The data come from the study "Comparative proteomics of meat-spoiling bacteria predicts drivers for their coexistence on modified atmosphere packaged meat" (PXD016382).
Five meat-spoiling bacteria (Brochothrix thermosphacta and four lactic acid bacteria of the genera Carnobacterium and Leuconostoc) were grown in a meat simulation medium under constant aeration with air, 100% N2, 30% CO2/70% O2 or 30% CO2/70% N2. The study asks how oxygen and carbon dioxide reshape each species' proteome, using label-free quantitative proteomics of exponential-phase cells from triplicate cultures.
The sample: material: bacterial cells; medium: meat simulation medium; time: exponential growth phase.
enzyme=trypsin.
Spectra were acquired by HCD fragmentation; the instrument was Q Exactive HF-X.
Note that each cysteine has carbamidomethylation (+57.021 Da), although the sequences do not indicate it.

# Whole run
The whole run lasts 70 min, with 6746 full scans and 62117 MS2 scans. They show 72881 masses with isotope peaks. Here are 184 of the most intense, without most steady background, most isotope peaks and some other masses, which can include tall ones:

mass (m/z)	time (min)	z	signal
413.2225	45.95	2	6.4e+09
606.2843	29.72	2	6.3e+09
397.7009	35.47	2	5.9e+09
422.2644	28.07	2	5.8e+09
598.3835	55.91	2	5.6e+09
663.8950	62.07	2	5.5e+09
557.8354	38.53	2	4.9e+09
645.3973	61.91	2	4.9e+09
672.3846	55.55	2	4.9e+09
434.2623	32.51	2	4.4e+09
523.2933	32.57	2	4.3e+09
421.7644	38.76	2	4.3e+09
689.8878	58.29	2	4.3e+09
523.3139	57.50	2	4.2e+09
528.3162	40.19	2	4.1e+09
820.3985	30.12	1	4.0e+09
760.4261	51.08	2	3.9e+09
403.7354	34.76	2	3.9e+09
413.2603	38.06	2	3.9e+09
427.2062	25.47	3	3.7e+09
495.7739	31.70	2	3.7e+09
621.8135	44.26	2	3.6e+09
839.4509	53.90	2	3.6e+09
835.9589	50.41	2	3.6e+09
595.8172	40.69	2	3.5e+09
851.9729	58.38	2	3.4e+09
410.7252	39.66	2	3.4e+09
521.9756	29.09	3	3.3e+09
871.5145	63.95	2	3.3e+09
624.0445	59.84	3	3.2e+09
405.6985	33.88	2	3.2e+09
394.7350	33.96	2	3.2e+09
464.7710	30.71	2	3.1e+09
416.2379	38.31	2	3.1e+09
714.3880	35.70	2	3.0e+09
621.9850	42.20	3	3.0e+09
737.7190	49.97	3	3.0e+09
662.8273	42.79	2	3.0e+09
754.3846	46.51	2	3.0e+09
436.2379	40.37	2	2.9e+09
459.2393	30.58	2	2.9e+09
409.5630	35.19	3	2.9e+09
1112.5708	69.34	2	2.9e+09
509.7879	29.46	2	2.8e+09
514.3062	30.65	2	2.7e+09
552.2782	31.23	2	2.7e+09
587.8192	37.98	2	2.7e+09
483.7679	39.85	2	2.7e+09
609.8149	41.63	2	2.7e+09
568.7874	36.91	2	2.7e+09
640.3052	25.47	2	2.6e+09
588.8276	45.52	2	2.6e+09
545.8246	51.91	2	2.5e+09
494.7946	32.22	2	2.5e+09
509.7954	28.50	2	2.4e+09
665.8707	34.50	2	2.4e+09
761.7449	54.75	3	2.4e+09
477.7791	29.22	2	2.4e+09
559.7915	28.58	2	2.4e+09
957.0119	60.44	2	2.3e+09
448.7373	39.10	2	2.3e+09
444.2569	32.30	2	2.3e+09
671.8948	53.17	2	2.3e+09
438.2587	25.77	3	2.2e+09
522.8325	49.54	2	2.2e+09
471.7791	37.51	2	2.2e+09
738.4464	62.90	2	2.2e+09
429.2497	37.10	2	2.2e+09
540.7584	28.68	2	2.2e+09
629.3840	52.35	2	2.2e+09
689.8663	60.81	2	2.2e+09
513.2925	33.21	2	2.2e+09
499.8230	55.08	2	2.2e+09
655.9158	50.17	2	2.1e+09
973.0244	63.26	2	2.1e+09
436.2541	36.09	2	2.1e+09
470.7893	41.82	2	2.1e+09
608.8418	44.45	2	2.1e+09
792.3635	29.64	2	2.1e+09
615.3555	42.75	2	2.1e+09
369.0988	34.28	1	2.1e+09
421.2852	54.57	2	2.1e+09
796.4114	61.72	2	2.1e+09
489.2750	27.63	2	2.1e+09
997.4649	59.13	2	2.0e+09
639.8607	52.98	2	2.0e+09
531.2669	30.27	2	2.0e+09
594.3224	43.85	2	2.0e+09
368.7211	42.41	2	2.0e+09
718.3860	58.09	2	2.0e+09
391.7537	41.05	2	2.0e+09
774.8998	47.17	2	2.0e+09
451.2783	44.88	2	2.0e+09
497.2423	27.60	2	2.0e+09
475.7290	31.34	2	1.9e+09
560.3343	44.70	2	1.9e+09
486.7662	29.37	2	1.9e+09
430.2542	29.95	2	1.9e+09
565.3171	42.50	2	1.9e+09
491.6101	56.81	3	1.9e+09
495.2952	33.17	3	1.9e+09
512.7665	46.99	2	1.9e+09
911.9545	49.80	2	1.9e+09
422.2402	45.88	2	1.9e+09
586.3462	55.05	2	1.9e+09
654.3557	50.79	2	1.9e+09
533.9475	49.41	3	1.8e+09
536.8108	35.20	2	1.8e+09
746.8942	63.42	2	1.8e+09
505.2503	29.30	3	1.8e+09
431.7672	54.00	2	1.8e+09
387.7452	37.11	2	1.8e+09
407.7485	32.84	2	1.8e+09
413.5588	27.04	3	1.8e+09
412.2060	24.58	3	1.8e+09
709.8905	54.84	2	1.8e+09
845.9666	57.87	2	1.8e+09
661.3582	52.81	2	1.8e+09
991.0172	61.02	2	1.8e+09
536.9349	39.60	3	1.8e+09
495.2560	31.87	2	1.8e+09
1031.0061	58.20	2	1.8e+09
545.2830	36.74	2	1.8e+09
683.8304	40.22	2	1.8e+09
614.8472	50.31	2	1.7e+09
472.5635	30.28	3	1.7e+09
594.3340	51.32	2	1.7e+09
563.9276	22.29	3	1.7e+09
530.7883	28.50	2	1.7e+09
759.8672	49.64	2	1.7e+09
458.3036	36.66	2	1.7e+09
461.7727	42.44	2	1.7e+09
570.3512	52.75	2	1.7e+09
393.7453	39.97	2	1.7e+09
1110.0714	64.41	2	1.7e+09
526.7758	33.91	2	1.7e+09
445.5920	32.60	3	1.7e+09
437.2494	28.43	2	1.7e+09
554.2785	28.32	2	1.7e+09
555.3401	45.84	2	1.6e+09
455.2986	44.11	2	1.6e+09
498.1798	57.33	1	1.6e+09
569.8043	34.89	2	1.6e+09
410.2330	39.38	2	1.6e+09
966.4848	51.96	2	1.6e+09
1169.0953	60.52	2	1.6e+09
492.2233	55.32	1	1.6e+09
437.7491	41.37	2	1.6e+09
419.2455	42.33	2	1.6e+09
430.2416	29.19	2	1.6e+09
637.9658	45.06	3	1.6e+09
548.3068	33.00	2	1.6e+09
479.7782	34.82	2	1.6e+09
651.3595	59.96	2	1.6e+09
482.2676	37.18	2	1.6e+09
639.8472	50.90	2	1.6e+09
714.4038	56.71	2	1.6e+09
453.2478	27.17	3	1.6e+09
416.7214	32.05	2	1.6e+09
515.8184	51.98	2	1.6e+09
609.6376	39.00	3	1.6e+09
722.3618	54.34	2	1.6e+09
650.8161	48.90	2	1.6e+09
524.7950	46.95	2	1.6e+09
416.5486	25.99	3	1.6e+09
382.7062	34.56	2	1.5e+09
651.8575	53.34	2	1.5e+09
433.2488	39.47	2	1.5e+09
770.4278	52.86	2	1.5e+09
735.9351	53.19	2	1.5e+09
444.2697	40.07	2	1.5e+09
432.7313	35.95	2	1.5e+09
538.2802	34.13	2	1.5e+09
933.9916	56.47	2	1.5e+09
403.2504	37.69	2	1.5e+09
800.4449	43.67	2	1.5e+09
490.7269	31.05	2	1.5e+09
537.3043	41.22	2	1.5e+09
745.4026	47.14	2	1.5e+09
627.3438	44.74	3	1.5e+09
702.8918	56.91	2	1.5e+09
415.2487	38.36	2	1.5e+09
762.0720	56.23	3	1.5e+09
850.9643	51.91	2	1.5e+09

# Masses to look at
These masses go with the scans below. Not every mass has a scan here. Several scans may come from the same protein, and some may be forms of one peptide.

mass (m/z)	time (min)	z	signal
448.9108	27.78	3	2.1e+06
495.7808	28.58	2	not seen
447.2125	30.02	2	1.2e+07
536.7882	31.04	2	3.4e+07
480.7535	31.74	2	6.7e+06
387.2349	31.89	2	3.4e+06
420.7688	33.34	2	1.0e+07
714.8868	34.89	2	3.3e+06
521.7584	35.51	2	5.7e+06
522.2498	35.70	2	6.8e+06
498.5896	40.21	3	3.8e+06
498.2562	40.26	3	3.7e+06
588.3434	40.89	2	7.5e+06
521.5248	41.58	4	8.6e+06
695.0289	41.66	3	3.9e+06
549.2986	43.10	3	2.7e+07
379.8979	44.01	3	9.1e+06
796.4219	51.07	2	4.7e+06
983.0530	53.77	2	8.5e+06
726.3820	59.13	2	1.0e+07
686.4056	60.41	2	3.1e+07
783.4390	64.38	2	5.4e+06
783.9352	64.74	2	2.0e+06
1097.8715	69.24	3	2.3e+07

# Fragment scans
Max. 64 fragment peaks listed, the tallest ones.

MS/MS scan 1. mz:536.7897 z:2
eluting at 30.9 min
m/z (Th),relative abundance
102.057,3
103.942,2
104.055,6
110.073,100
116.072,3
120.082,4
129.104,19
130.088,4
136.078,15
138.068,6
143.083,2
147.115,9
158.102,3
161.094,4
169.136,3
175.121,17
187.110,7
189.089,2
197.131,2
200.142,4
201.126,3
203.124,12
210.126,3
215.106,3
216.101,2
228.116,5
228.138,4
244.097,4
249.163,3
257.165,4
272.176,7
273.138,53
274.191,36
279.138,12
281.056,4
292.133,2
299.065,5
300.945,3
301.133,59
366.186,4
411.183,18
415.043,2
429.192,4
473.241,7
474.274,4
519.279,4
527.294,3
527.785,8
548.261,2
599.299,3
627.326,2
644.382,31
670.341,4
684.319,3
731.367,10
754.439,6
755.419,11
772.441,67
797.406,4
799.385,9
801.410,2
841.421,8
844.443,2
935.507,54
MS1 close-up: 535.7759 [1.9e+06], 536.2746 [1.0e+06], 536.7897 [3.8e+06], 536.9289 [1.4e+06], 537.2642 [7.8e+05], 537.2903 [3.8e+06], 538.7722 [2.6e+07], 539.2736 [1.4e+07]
Peak identities:
y1 175.121
y2 274.191
y4 474.274
y6 644.382
y7 772.441
y8 935.507
b2 301.133
b3 429.192
b5 599.299
b6 670.341
b7 799.385
y2-NH3 257.165
y7-NH3 755.419
b3-H2O 411.183
a2 273.138
p-H2O^2+ 527.785
int(YQ) 292.133
E immonium 102.057
H immonium 110.073
Y immonium 136.078
ID: HYQGLAEVR, probability 0.99

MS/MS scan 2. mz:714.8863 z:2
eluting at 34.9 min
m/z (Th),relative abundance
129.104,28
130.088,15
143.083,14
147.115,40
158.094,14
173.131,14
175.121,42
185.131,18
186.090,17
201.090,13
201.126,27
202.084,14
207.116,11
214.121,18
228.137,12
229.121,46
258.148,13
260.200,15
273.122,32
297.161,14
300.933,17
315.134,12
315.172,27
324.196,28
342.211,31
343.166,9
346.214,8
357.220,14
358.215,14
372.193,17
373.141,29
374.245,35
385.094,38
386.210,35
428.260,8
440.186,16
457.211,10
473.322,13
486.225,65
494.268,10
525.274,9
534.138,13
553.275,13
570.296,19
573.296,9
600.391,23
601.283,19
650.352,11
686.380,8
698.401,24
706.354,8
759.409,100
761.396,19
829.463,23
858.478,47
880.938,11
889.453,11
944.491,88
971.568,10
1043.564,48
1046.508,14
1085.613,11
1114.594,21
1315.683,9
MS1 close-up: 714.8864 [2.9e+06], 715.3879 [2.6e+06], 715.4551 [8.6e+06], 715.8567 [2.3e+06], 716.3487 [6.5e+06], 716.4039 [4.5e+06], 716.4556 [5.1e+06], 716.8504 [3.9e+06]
Peak identities:
y1 147.115
y2 260.200
y3 374.245
y4 473.322
y6^2+ 358.215
y7 829.463
y8 944.491
y9 1043.564
y10 1114.594
y12 1315.683
b2 201.126
b3 315.172
b4 386.210
y1-H2O 129.104
y1-NH3 130.088
y3-NH3 357.220
y6-NH3 698.401
b3-H2O 297.161
a2 173.131
int(SNA) 273.122
int(SNAV) 372.193
ID: ISNAVDNNQVNLK, probability 0.99
Probably co-isolated: AAAENIVPNTTGAAK, charge 2, m/z 714.39; its peaks: b2 143.083, b3 214.121, b4 343.166, y4 346.214, b5 457.211, b6 570.296, y8 759.409, y9 858.478, y10 971.568, y11 1085.613

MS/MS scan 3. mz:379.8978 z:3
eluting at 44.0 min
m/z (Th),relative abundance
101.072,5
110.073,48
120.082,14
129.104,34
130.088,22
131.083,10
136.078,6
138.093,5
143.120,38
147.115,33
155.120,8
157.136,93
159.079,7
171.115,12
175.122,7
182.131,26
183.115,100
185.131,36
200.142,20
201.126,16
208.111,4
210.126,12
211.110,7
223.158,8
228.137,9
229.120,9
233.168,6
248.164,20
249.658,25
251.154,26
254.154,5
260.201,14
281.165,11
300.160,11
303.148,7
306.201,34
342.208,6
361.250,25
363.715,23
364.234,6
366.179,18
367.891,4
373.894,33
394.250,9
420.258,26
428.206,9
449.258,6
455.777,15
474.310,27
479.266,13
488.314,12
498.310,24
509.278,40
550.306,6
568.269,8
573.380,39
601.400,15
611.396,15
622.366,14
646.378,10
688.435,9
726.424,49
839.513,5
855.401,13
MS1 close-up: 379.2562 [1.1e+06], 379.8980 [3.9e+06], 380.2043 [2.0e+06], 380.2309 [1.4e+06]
Peak identities:
y1 147.115
y2 248.164
y3 361.250
y4 498.310
y4^2+ 249.658
y5 611.396
y5^2+ 306.201
y6 726.424
y6^2+ 363.715
y7 839.513
y7^2+ 420.258
y8^2+ 455.777
b2 228.137
y1-H2O 129.104
y1-NH3 130.088
b2-H2O 210.126
b2-NH3 211.110
b3-H2O 281.165
b4-H2O 394.250
b5-H2O 509.278
b6-H2O 622.366
a1 101.072
a2 200.142
p-H2O^3+ 373.894
int(VA-CO) 143.120
int(AL-CO) 157.136
int(VA) 171.115
int(AL) 185.131
int(LD-CO) 201.126
int(LH-CO) 223.158
int(LD) 229.120
int(LH) 251.154
int(ALD) 300.160
int(LDL) 342.208
int(DLH) 366.179
int(LDLH) 479.266
H immonium 110.073
ID: QVALDLHITK, probability 0.99

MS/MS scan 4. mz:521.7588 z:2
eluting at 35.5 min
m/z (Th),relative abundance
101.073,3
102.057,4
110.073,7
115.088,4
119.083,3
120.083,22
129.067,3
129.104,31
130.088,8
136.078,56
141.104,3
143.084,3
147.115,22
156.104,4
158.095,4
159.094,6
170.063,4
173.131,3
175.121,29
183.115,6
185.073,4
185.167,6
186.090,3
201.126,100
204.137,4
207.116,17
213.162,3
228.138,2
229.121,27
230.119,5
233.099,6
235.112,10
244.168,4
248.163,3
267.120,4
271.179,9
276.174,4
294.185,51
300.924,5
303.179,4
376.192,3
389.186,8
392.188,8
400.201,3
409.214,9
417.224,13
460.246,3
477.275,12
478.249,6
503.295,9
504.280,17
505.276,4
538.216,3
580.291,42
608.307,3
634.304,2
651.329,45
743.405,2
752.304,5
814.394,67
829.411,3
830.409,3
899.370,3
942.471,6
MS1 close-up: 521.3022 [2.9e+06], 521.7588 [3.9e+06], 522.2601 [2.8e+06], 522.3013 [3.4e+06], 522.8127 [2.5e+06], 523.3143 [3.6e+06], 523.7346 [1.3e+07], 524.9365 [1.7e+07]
Peak identities:
y1 175.121
y3 303.179
y4 417.224
y5 580.291
y6 651.329
y7 814.394
b2 229.121
b3 392.188
y1-NH3 158.095
y4-NH3 400.201
y6-NH3 634.304
a2 201.126
int(GA-CO) 101.073
int(GA) 129.067
int(YA-CO) 207.116
int(YA) 235.112
Y immonium 136.078
ID: DIYAYNGAR, probability 0.99

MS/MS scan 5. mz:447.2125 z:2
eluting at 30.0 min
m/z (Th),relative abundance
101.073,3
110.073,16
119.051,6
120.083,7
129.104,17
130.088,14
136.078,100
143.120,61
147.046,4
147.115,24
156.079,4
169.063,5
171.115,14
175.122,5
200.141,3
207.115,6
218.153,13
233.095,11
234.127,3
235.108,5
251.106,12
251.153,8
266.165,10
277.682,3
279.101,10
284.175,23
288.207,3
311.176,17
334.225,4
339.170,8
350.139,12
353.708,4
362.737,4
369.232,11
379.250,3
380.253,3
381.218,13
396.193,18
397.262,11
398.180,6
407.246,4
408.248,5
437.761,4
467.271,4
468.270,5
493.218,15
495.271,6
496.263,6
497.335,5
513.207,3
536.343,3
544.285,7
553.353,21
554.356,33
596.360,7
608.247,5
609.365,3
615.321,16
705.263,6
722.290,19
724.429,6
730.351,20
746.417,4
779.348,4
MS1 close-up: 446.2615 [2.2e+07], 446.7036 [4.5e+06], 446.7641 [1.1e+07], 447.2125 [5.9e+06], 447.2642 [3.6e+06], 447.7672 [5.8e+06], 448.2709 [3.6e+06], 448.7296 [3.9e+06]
Peak identities:
y1 147.115
y2 218.153
y3 381.218
y4 544.285
y5 615.321
y6 730.351
b2 279.101
b3 350.139
b4 513.207
y1-H2O 129.104
y1-NH3 130.088
y2-H2O 200.141
a2 251.106
Y immonium 136.078
ID: YDAYYAK, probability 0.99

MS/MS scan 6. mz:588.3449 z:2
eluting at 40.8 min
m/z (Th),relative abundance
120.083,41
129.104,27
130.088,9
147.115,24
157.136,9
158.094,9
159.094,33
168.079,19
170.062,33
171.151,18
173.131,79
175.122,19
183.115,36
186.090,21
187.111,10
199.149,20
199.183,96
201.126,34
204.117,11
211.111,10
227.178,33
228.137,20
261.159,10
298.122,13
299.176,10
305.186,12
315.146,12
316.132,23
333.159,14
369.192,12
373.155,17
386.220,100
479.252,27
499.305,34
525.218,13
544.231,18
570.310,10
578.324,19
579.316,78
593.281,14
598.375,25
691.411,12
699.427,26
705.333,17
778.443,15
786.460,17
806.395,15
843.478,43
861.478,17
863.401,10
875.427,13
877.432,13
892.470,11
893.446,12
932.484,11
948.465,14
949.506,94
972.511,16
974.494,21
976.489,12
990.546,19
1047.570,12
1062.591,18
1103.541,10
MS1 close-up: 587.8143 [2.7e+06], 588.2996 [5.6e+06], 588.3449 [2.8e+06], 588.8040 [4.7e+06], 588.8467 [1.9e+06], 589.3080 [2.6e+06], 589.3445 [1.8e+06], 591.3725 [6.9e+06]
Peak identities:
y1 147.115
y5 479.252
y6 578.324
y7 691.411
y8 778.443
y10 949.506
y11 1062.591
b2 227.178
y1-H2O 129.104
y1-NH3 130.088
y10-NH3 932.484
a2 199.183
ID: ILGNSLVSASSK, probability 0.99
Probably co-isolated: QGFGSTVIPNR, charge 2, m/z 588.32; its peaks: y1 175.122, b2 186.090, b3 333.159, y3 386.220, y4 499.305, y5 598.375, y6 699.427, y7 786.460, y8 843.478, y9 990.546, y10 1047.570

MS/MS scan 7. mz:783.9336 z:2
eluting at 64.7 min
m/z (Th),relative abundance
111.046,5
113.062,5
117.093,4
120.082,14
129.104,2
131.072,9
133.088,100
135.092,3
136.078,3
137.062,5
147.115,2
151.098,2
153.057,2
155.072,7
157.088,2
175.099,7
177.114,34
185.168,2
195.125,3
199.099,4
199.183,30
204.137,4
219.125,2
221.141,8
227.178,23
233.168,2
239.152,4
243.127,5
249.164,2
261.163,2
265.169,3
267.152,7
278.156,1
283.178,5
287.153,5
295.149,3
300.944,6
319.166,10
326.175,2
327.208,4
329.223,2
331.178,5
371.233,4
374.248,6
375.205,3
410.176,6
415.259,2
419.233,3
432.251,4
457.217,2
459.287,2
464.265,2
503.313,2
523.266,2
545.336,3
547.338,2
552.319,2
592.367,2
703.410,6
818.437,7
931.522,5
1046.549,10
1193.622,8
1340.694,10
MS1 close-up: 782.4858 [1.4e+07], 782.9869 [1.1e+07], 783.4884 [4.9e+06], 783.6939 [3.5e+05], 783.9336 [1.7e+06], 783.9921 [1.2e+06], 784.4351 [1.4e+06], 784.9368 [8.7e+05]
Peak identities:
y1 147.115
y2 204.137
y3 319.166
y4 432.251
y5 545.336
y7 703.410
y8 818.437
y9 931.522
y10 1046.549
y11 1193.622
y12 1340.694
b2 227.178
b3 374.248
y1-H2O 129.104
b4-H2O 503.313
a2 199.183
int(FFD) 410.176
int(IFFD) 523.266
F immonium 120.082
ID: IIFFDIDGTLLN[Deamidated]GK, probability 0.99

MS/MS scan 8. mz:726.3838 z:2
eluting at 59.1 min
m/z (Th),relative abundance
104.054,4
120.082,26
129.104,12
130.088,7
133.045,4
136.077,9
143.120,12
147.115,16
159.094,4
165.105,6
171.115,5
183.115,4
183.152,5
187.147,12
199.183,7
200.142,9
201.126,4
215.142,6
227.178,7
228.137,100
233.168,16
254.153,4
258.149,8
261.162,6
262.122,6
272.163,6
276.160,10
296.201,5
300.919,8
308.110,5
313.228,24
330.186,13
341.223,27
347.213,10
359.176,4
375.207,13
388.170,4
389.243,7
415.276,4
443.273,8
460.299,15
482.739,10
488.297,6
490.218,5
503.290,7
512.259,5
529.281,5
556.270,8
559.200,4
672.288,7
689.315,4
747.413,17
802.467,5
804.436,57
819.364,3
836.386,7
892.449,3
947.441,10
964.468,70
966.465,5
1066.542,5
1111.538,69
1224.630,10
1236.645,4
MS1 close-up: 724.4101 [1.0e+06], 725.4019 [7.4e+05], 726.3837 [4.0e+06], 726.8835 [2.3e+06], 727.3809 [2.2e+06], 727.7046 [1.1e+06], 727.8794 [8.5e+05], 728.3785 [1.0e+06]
Peak identities:
y1 147.115
y2 276.160
y3 389.243
y4 503.290
y6 747.413
y7 804.436
y8 964.468
y8^2+ 482.739
y9 1111.538
y9^2+ 556.270
y10 1224.630
b3 228.137
b4 341.223
b5 488.297
y1-H2O 129.104
y1-NH3 130.088
y2-H2O 258.149
y8-NH3 947.441
a3 200.142
a4 313.228
a5 460.299
int(GL-CO) 143.120
int(GL) 171.115
int(LL-CO) 199.183
int(LL) 227.178
int(LF-CO) 233.168
int(LF) 261.162
int(FN) 262.122
int(FC) 308.110
int(PFN) 359.176
int(FNI) 375.207
F immonium 120.082
C(cam) immonium 133.045
ID: GGLLFCGPFNIEK, probability 0.99

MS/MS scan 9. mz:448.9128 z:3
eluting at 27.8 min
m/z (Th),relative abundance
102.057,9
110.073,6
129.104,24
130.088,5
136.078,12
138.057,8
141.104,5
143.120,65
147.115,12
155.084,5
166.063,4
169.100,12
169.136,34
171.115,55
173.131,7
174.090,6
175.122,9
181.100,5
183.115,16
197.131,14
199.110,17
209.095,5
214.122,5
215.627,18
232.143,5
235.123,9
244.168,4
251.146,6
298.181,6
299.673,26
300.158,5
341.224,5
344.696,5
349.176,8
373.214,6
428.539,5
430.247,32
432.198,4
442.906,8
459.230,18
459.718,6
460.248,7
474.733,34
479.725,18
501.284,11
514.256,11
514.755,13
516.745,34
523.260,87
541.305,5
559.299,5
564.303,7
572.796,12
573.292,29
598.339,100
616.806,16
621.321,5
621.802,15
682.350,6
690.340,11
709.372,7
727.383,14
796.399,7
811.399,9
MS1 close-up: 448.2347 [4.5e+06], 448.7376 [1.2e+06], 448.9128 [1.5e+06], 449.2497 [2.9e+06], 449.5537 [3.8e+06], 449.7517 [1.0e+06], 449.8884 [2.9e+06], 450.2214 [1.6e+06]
Peak identities:
y1 147.115
y3 373.214
y4 460.248
y6 690.340
y10^2+ 559.299
y1-H2O 129.104
y1-NH3 130.088
p-H2O^3+ 442.906
E immonium 102.057
ID: QVADKITESPEK, probability 0.90

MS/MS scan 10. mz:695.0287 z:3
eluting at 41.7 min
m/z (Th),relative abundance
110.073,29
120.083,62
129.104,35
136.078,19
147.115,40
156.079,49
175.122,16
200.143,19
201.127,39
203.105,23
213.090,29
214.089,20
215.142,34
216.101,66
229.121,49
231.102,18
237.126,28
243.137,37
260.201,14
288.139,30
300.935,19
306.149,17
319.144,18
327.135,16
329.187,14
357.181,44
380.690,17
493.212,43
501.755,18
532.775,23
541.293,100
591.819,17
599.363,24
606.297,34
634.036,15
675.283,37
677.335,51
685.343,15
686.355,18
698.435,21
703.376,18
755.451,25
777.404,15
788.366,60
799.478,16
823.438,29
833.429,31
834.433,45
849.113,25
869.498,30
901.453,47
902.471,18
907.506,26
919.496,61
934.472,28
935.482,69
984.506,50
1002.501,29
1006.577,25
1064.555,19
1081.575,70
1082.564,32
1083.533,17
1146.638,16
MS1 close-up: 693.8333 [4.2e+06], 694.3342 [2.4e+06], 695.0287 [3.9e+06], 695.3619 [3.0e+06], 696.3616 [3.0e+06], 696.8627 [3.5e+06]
Peak identities:
y1 147.115
y2 260.201
y6 698.435
y7 755.451
y8 869.498
y10 1081.575
y10^2+ 541.293
y11^2+ 591.819
b2 231.102
b6 675.283
b7 788.366
b8 901.453
b9 1002.501
b9^2+ 501.755
y1-H2O 129.104
y10-NH3 1064.555
y10-NH3^2+ 532.775
b2-H2O 213.090
a2 203.105
int(PDN) 327.135
H immonium 110.073
Y immonium 136.078
ID: TESGHYIITPDNGSLTHIK, probability 0.99

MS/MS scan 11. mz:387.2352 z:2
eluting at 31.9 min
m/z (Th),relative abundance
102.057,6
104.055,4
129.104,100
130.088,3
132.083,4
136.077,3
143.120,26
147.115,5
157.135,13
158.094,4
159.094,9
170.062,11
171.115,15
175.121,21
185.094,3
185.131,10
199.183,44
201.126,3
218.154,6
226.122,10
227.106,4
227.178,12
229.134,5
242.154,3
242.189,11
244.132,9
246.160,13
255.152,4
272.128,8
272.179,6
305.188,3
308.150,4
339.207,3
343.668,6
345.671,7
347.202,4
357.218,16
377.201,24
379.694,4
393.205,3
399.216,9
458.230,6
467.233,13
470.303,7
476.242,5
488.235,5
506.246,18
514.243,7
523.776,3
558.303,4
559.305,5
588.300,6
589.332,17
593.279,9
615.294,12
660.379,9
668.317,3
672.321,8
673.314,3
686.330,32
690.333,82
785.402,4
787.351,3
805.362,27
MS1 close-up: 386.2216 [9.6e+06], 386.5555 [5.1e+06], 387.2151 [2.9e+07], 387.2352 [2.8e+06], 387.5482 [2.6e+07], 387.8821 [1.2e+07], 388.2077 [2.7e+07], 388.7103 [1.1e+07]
Peak identities:
y1 175.121
y2 246.160
y3 347.202
y5 589.332
y6 660.379
b2 185.131
y1-NH3 158.094
y2-NH3 229.134
a2 157.135
E immonium 102.057
ID: IAELTAR, probability 0.90

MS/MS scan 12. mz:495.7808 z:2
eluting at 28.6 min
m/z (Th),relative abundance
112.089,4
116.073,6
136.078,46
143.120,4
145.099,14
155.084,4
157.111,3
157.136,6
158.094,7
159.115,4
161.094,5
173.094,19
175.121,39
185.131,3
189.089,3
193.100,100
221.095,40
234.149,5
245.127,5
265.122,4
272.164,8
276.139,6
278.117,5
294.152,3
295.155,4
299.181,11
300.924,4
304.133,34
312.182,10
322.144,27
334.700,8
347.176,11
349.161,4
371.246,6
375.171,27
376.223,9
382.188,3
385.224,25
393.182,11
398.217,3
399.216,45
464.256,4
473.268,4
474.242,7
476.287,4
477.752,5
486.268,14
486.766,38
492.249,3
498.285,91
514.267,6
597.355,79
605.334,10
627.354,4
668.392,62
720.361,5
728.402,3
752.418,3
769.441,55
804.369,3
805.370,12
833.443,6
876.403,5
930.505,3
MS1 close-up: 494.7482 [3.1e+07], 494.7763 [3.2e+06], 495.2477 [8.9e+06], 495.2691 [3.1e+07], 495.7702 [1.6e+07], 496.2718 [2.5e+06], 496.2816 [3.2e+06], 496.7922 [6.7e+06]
Peak identities:
y1 175.121
y4 476.287
y5 605.334
y6 720.361
y7 833.443
b3 385.224
b4 514.267
b5 627.354
b6 728.402
y1-H2O 157.111
y1-NH3 158.094
y2-NH3 245.127
b7-H2O^2+ 399.216
p-H2O^2+ 486.268
p-NH3^2+ 486.766
R-NH3 immonium 112.089
ID: RIDELTSR selected as M+1, probability 0.99

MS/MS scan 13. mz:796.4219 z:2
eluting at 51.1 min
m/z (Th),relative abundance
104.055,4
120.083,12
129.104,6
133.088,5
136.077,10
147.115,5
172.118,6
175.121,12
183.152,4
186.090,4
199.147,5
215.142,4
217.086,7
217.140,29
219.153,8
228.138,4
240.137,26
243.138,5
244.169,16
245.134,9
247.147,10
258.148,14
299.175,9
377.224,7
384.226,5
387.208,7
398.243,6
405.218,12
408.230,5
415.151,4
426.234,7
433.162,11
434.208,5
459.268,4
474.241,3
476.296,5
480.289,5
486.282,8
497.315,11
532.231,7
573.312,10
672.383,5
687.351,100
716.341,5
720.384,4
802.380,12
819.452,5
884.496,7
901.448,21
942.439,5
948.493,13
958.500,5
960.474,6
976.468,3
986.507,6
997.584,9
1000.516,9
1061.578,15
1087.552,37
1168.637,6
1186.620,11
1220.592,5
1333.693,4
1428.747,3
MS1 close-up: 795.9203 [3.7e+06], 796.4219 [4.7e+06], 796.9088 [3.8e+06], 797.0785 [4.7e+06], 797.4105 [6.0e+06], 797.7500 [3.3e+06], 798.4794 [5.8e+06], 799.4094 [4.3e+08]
Peak identities:
y1 175.121
y4 434.208
y7 687.351
y8 802.380
y9 901.448
y10 1000.516
y11 1087.552
y12 1186.620
y13 1333.693
b3 258.148
b4 405.218
b3-H2O 240.137
b4-H2O 387.208
b5-H2O 486.282
b6-H2O 573.312
b7-H2O 672.383
a4 377.224
int(VV) 199.147
int(VF-CO) 219.153
int(VF) 247.147
F immonium 120.083
ID: GTVFVSVVDPGVGSDR selected as M+1, probability 0.99

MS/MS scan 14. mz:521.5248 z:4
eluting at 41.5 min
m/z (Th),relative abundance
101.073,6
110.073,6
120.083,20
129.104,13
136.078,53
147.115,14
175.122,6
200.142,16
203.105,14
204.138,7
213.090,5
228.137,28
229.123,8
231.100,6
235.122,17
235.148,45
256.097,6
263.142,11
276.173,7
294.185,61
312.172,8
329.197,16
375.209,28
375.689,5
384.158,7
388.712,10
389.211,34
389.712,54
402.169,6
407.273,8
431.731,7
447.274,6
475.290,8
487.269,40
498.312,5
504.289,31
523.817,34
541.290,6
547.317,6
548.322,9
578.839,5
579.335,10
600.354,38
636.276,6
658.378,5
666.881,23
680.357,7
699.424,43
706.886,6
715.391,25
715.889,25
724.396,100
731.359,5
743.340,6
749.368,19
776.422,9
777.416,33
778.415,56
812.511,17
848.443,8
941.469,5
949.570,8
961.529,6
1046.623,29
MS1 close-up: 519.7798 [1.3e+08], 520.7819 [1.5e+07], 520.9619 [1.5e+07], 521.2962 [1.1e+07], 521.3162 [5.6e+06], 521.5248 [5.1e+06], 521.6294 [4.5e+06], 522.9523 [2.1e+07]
Same neutral mass as scan 10, at another charge and at about the same time. Shared peaks include scan 10's b2, y1 and y10^2+.
Peak identities:
y1 147.115
y4 498.312
y10^2+ 541.290
b2 231.100
y14-H2O^2+ 777.416
b2-H2O 213.090
a2 203.105
H immonium 110.073
Y immonium 136.078
ID: TESGHYIITPDNGSLTHIK, probability 0.60

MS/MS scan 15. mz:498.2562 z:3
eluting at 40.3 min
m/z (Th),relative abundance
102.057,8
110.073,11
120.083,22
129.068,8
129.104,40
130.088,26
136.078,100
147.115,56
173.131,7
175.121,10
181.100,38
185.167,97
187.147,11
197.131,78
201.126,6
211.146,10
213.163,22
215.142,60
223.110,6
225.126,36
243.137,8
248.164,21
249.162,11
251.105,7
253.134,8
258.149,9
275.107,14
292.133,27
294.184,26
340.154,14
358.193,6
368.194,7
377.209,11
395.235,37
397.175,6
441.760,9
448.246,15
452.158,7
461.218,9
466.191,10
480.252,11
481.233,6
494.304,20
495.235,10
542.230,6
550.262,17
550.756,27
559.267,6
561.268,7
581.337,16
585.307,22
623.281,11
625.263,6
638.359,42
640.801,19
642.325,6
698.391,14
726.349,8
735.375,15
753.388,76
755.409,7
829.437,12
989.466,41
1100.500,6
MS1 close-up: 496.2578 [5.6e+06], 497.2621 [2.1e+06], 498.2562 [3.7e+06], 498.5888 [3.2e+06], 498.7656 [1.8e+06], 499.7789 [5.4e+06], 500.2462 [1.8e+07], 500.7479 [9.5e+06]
Peak identities:
y1 147.115
y3 377.209
y4 448.246
y5 585.307
y6 698.391
y7 829.437
y8 989.466
y8^2+ 495.235
y9^2+ 559.267
y10^2+ 640.801
b2 213.163
y1-H2O 129.104
y1-NH3 130.088
y2-H2O 258.149
y9-NH3 1100.500
y9-NH3^2+ 550.756
b9-NH3^2+ 550.262
a2 185.167
int(CMLH) 542.230
E immonium 102.057
H immonium 110.073
Y immonium 136.078
ID: VIYQCMLHATEK, probability 0.99

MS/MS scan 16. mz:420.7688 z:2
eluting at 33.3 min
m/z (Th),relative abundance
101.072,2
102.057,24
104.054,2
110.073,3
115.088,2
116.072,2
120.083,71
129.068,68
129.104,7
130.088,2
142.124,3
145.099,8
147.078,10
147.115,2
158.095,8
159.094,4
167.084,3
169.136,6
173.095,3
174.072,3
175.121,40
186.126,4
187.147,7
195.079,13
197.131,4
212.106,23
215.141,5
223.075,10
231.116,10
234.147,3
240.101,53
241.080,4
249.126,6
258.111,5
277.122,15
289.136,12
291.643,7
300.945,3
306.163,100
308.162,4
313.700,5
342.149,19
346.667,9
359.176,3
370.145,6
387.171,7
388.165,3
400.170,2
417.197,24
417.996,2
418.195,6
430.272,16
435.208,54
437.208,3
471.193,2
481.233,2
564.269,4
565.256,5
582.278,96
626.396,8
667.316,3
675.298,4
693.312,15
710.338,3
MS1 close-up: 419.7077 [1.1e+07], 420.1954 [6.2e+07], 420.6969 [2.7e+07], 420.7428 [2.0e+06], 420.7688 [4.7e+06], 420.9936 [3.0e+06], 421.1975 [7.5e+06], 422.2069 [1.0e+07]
Peak identities:
y1 147.115
y2 234.147
y4 430.272
y6 626.396
y6^2+ 313.700
b2 215.141
y1-H2O 129.104
y1-NH3 130.088
b2-H2O 197.131
a2 187.147
ID: LTPVPVSK, probability 0.45

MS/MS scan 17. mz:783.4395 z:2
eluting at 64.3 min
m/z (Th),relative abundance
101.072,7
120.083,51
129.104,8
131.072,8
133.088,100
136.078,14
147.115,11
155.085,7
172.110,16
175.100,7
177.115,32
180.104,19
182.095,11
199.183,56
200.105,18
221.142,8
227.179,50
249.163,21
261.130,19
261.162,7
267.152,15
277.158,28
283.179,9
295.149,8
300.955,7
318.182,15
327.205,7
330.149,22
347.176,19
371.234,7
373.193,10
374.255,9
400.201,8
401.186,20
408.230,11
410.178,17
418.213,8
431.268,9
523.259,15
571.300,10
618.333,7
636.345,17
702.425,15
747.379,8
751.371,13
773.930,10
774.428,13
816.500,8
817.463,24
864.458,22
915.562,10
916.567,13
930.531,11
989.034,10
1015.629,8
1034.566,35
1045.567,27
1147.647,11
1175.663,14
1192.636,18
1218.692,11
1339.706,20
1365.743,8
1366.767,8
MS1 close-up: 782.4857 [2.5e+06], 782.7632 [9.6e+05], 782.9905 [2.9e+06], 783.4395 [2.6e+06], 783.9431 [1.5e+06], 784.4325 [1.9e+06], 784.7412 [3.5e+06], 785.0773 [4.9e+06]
Against scan 7, this peptide measures about 0.99 Da lighter. The peaks in common include that scan's b2 and y1. Moved by the same mass: that scan's y3 to 318.182, y4 to 431.268, y7 to 702.425, y9 to 930.531, y10 to 1045.567.
Peak identities:
y1 147.115
y3 318.182
y4 431.268
y7 702.425
y9 930.531
y10 1045.567
y11 1192.636
y12 1339.706
b2 227.179
b5 636.345
b7 864.458
y1-H2O 129.104
b5-H2O 618.333
a2 199.183
int(FFD) 410.178
F immonium 120.083
ID: IIFFDIDGTLLNGK, probability 0.90
Probably co-isolated: QAFALGILDIDNFK, charge 2, m/z 782.92; its peaks: b2 200.105, b3 347.176, y3 408.230, b4 418.213, y4 523.259, y6 751.371, y9 1034.566, y10 1147.647, y11 1218.692

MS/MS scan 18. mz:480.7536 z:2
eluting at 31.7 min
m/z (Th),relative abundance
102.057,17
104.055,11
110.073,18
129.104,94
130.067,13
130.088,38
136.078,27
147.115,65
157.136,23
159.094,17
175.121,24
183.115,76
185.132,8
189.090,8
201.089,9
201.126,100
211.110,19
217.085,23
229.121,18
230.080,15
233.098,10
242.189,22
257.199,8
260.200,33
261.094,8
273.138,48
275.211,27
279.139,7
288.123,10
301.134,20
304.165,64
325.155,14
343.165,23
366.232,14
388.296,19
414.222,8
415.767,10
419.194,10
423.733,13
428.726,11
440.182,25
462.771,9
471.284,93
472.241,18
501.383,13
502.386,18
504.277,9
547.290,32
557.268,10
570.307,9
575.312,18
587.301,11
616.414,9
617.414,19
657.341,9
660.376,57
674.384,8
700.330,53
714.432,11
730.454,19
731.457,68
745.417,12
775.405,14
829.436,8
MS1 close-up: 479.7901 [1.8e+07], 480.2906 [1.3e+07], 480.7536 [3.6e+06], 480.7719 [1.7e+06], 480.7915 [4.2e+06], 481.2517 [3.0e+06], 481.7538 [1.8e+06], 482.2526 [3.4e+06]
Peak identities:
y1 175.121
y2 304.165
y3 419.194
y4 547.290
y5 660.376
y6^2+ 423.733
b2 301.134
b3 414.222
b5 657.341
y6-NH3 829.436
a2 273.138
p-NH3^2+ 472.241
E immonium 102.057
W immonium 159.094
ID: NWLKDER, probability 0.99
Probably co-isolated: TDAVALEDK, charge 2, m/z 481.25; its peaks: y1 147.115, b2 217.085, b3 288.123, y4 504.277, y5 575.312, y6 674.384, y7 745.417

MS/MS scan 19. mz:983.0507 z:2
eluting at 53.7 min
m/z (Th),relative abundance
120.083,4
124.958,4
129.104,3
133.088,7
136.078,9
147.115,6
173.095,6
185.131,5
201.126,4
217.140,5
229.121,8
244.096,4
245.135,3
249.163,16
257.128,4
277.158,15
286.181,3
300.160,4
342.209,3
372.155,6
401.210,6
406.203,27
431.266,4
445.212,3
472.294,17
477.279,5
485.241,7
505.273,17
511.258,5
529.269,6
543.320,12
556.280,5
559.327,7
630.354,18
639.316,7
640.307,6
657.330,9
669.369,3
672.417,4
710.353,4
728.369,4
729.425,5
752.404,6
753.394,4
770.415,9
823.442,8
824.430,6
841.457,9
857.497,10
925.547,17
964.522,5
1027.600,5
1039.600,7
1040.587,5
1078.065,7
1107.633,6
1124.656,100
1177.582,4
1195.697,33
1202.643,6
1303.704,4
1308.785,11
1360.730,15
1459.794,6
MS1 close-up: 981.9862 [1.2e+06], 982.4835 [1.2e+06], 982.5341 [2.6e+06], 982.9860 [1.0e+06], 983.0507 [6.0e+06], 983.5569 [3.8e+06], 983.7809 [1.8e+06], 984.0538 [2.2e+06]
Peak identities: nothing assigned
ID: no reliable match

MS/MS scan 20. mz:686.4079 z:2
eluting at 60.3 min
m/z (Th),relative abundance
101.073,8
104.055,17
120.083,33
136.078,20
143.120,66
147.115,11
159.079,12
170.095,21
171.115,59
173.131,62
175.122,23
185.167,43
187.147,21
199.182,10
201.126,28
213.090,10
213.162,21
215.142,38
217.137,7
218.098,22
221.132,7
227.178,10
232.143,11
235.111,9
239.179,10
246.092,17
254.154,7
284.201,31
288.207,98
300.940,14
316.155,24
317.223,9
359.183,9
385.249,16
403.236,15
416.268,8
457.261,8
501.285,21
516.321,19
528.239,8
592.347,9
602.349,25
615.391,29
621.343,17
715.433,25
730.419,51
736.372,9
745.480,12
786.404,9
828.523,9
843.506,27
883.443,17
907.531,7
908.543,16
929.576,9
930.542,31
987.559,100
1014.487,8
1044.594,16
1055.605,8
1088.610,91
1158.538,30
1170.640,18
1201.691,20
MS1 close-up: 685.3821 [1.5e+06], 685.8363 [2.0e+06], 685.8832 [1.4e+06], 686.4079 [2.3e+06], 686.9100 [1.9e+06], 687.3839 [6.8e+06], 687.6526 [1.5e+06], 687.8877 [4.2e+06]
Peak identities:
y1 175.122
y2 288.207
y3 403.236
y4 516.321
y5 615.391
y6 730.419
y7 843.506
y8 930.542
y9 987.559
y10 1088.610
y11 1201.691
b2 171.115
b3 284.201
b4 385.249
y8-NH3^2+ 457.261
y11-H2O^2+ 592.347
a2 143.120
int(TG) 159.079
int(SI-CO) 173.131
int(VL-CO) 185.167
int(LT-CO) 187.147
int(IL-CO) 199.182
int(SI) 201.126
int(VL) 213.162
int(LT) 215.142
int(IL) 227.178
int(SID) 316.155
ID: GILTGSIDVLDIR, probability 0.99
Probably co-isolated: ETVDTLIWAIGR, charge 2, m/z 687.38; its peaks: y2 232.143, y4 416.268, y5 602.349, y6 715.433, y7 828.523, y8 929.576, y9 1044.594

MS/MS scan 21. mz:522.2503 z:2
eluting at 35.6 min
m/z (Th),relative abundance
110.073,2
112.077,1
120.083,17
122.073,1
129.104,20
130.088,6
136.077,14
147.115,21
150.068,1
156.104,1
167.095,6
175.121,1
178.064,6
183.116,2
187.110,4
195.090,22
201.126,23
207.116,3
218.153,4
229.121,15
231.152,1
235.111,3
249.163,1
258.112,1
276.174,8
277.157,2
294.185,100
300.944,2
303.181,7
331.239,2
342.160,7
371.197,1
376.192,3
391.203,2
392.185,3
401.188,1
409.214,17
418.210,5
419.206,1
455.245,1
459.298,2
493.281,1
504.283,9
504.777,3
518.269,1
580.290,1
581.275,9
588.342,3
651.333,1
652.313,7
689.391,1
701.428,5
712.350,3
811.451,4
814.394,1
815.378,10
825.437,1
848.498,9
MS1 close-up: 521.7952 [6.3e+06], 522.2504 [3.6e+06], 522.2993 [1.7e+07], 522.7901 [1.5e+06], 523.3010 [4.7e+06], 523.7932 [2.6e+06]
Against scan 4, this peptide measures about 0.98 Da heavier. Recurring here: scan 4's b2, b3, y1 and y3. Shifted by that mass: that scan's y4 to 418.210, y5 to 581.275, y6 to 652.313, y7 to 815.378.
Peak identities:
y1 175.121
y3 303.181
y4 418.210
y5 581.275
y6 652.313
y7 815.378
b2 229.121
b3 392.185
y4-NH3 401.188
a2 201.126
Y immonium 136.077
ID: DIYAYN[Deamidated]GAR, probability 0.99

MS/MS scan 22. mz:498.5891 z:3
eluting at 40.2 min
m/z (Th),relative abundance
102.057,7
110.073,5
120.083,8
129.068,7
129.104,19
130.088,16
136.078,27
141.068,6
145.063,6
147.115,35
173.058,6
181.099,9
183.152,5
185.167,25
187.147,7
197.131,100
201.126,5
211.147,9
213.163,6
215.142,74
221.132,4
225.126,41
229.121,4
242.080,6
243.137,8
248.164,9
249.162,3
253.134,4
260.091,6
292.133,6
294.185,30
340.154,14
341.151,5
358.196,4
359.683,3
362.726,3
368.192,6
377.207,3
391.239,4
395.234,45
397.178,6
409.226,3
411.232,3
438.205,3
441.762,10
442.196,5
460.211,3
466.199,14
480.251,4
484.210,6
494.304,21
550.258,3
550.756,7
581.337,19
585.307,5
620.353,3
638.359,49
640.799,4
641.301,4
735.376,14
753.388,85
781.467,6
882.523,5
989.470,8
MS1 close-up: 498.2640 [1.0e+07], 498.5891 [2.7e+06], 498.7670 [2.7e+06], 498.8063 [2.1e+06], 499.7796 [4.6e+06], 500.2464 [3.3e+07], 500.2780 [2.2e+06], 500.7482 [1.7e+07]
Peak identities:
y1 147.115
y3 377.207
y5 585.307
y8 989.470
y10^2+ 640.799
b2 213.163
y1-H2O 129.104
y1-NH3 130.088
y9-NH3^2+ 550.756
a2 185.167
E immonium 102.057
H immonium 110.073
Y immonium 136.078
y10^2+ isotope 641.301
ID: VIYQCMLHATEK selected as M+1, probability 0.60

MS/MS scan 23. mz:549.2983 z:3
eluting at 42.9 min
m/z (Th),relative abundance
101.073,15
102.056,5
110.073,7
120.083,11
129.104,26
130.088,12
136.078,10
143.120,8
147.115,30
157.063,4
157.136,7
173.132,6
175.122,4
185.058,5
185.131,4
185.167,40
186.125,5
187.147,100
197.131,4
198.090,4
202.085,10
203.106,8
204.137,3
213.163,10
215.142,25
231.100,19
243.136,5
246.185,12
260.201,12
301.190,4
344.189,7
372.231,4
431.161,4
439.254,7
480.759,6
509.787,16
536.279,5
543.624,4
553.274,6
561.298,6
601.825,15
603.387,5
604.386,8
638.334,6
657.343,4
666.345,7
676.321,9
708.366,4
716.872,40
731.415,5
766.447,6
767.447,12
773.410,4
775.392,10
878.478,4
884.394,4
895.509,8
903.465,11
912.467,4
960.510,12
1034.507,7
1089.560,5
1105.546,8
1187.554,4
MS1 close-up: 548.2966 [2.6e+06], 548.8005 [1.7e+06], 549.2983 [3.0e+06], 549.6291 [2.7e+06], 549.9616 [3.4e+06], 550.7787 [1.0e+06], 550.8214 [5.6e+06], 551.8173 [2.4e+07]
Peak identities:
y1 147.115
y2 260.201
y6 731.415
y8 903.465
y9 1034.507
y10 1105.546
y10^2+ 553.274
y12^2+ 638.334
b2 213.163
y1-H2O 129.104
y1-NH3 130.088
y14-H2O^2+ 708.366
a2 185.167
p-NH3^3+ 543.624
E immonium 102.056
ID: LVGTGIAMGN[Deamidated]GREELK, probability 0.95

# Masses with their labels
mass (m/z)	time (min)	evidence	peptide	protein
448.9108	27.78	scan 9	QVADKITESPEK	Cof-type HAD-IIB family hydrolase (A0AAW8R5W2)
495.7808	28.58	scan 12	RIDELTSR selected as M+1	S-adenosyl-l-methionine hydroxide adenosyltransferase family protein (A0AAW8R5H7)
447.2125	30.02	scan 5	YDAYYAK	Cof-type HAD-IIB family hydrolase (A0AAW8R5W2)
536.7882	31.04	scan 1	HYQGLAEVR	S-adenosyl-l-methionine hydroxide adenosyltransferase family protein (A0AAW8R5H7)
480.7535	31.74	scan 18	NWLKDER	Alpha/beta hydrolase (A0AAW8R5R9)
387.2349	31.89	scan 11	IAELTAR	HTH cro/C1-type domain-containing protein (A0A7Z8CZA7)
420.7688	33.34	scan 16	LTPVPVSK (only a guess)	Alpha/beta hydrolase (A0AAW8R5R9), if the peptide is right
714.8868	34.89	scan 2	ISNAVDNNQVNLK	HTH cro/C1-type domain-containing protein (A0A7Z8CZA7)
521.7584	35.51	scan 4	DIYAYNGAR	S-adenosyl-l-methionine hydroxide adenosyltransferase family protein (A0AAW8R5H7)
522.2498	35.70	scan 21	DIYAYN[Deamidated]GAR	S-adenosyl-l-methionine hydroxide adenosyltransferase family protein (A0AAW8R5H7)
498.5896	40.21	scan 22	VIYQCMLHATEK selected as M+1 (uncertain)	Cof-type HAD-IIB family hydrolase (A0AAW8R5W2), if the peptide is right
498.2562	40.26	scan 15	VIYQCMLHATEK	Cof-type HAD-IIB family hydrolase (A0AAW8R5W2)
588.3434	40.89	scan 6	ILGNSLVSASSK	Cof-type HAD-IIB family hydrolase (A0AAW8R5W2)
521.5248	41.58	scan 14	TESGHYIITPDNGSLTHIK (uncertain)	S-adenosyl-l-methionine hydroxide adenosyltransferase family protein (A0AAW8R5H7), if the peptide is right
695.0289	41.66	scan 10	TESGHYIITPDNGSLTHIK	S-adenosyl-l-methionine hydroxide adenosyltransferase family protein (A0AAW8R5H7)
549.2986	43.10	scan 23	LVGTGIAMGN[Deamidated]GREELK	Cof-type HAD-IIB family hydrolase (A0AAW8R5W2)
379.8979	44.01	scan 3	QVALDLHITK	Alpha/beta hydrolase (A0AAW8R5R9)
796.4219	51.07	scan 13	GTVFVSVVDPGVGSDR selected as M+1	S-adenosyl-l-methionine hydroxide adenosyltransferase family protein (A0AAW8R5H7)
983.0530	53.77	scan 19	no label	-
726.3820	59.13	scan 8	GGLLFCGPFNIEK	Alpha/beta hydrolase (A0AAW8R5R9)
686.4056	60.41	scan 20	GILTGSIDVLDIR	S-adenosyl-l-methionine hydroxide adenosyltransferase family protein (A0AAW8R5H7)
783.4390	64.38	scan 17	IIFFDIDGTLLNGK	Cof-type HAD-IIB family hydrolase (A0AAW8R5W2)
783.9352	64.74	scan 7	IIFFDIDGTLLN[Deamidated]GK	Cof-type HAD-IIB family hydrolase (A0AAW8R5W2)
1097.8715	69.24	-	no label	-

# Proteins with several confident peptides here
- Scans 1, 4, 10, 12, 13, 20 and 21: 6 peptides of S-adenosyl-l-methionine hydroxide adenosyltransferase family protein (MX635_01130, A0AAW8R5H7). These scans cover residues 63-78, 85-120, 134-142 and 175-187 of its 285 residues. Scan 14 may belong here too.
- Scans 2 and 11: 2 peptides of HTH cro/C1-type domain-containing protein (CKN69_04495, A0A7Z8CZA7). These scans cover residues 98-117 of its 239 residues.
- Scans 3, 8 and 18: 3 peptides of Alpha/beta hydrolase (MX635_01920, A0AAW8R5R9). These scans cover residues 203-215, 241-247 and 250-259 of its 333 residues. Scan 16 may belong here too.
- Scans 5, 6, 7, 9, 15, 17 and 23: 6 peptides of Cof-type HAD-IIB family hydrolase (MX635_02145, A0AAW8R5W2). These scans cover residues 4-17, 108-119, 161-179 and 236-263 of its 279 residues. Scan 22 may belong here too.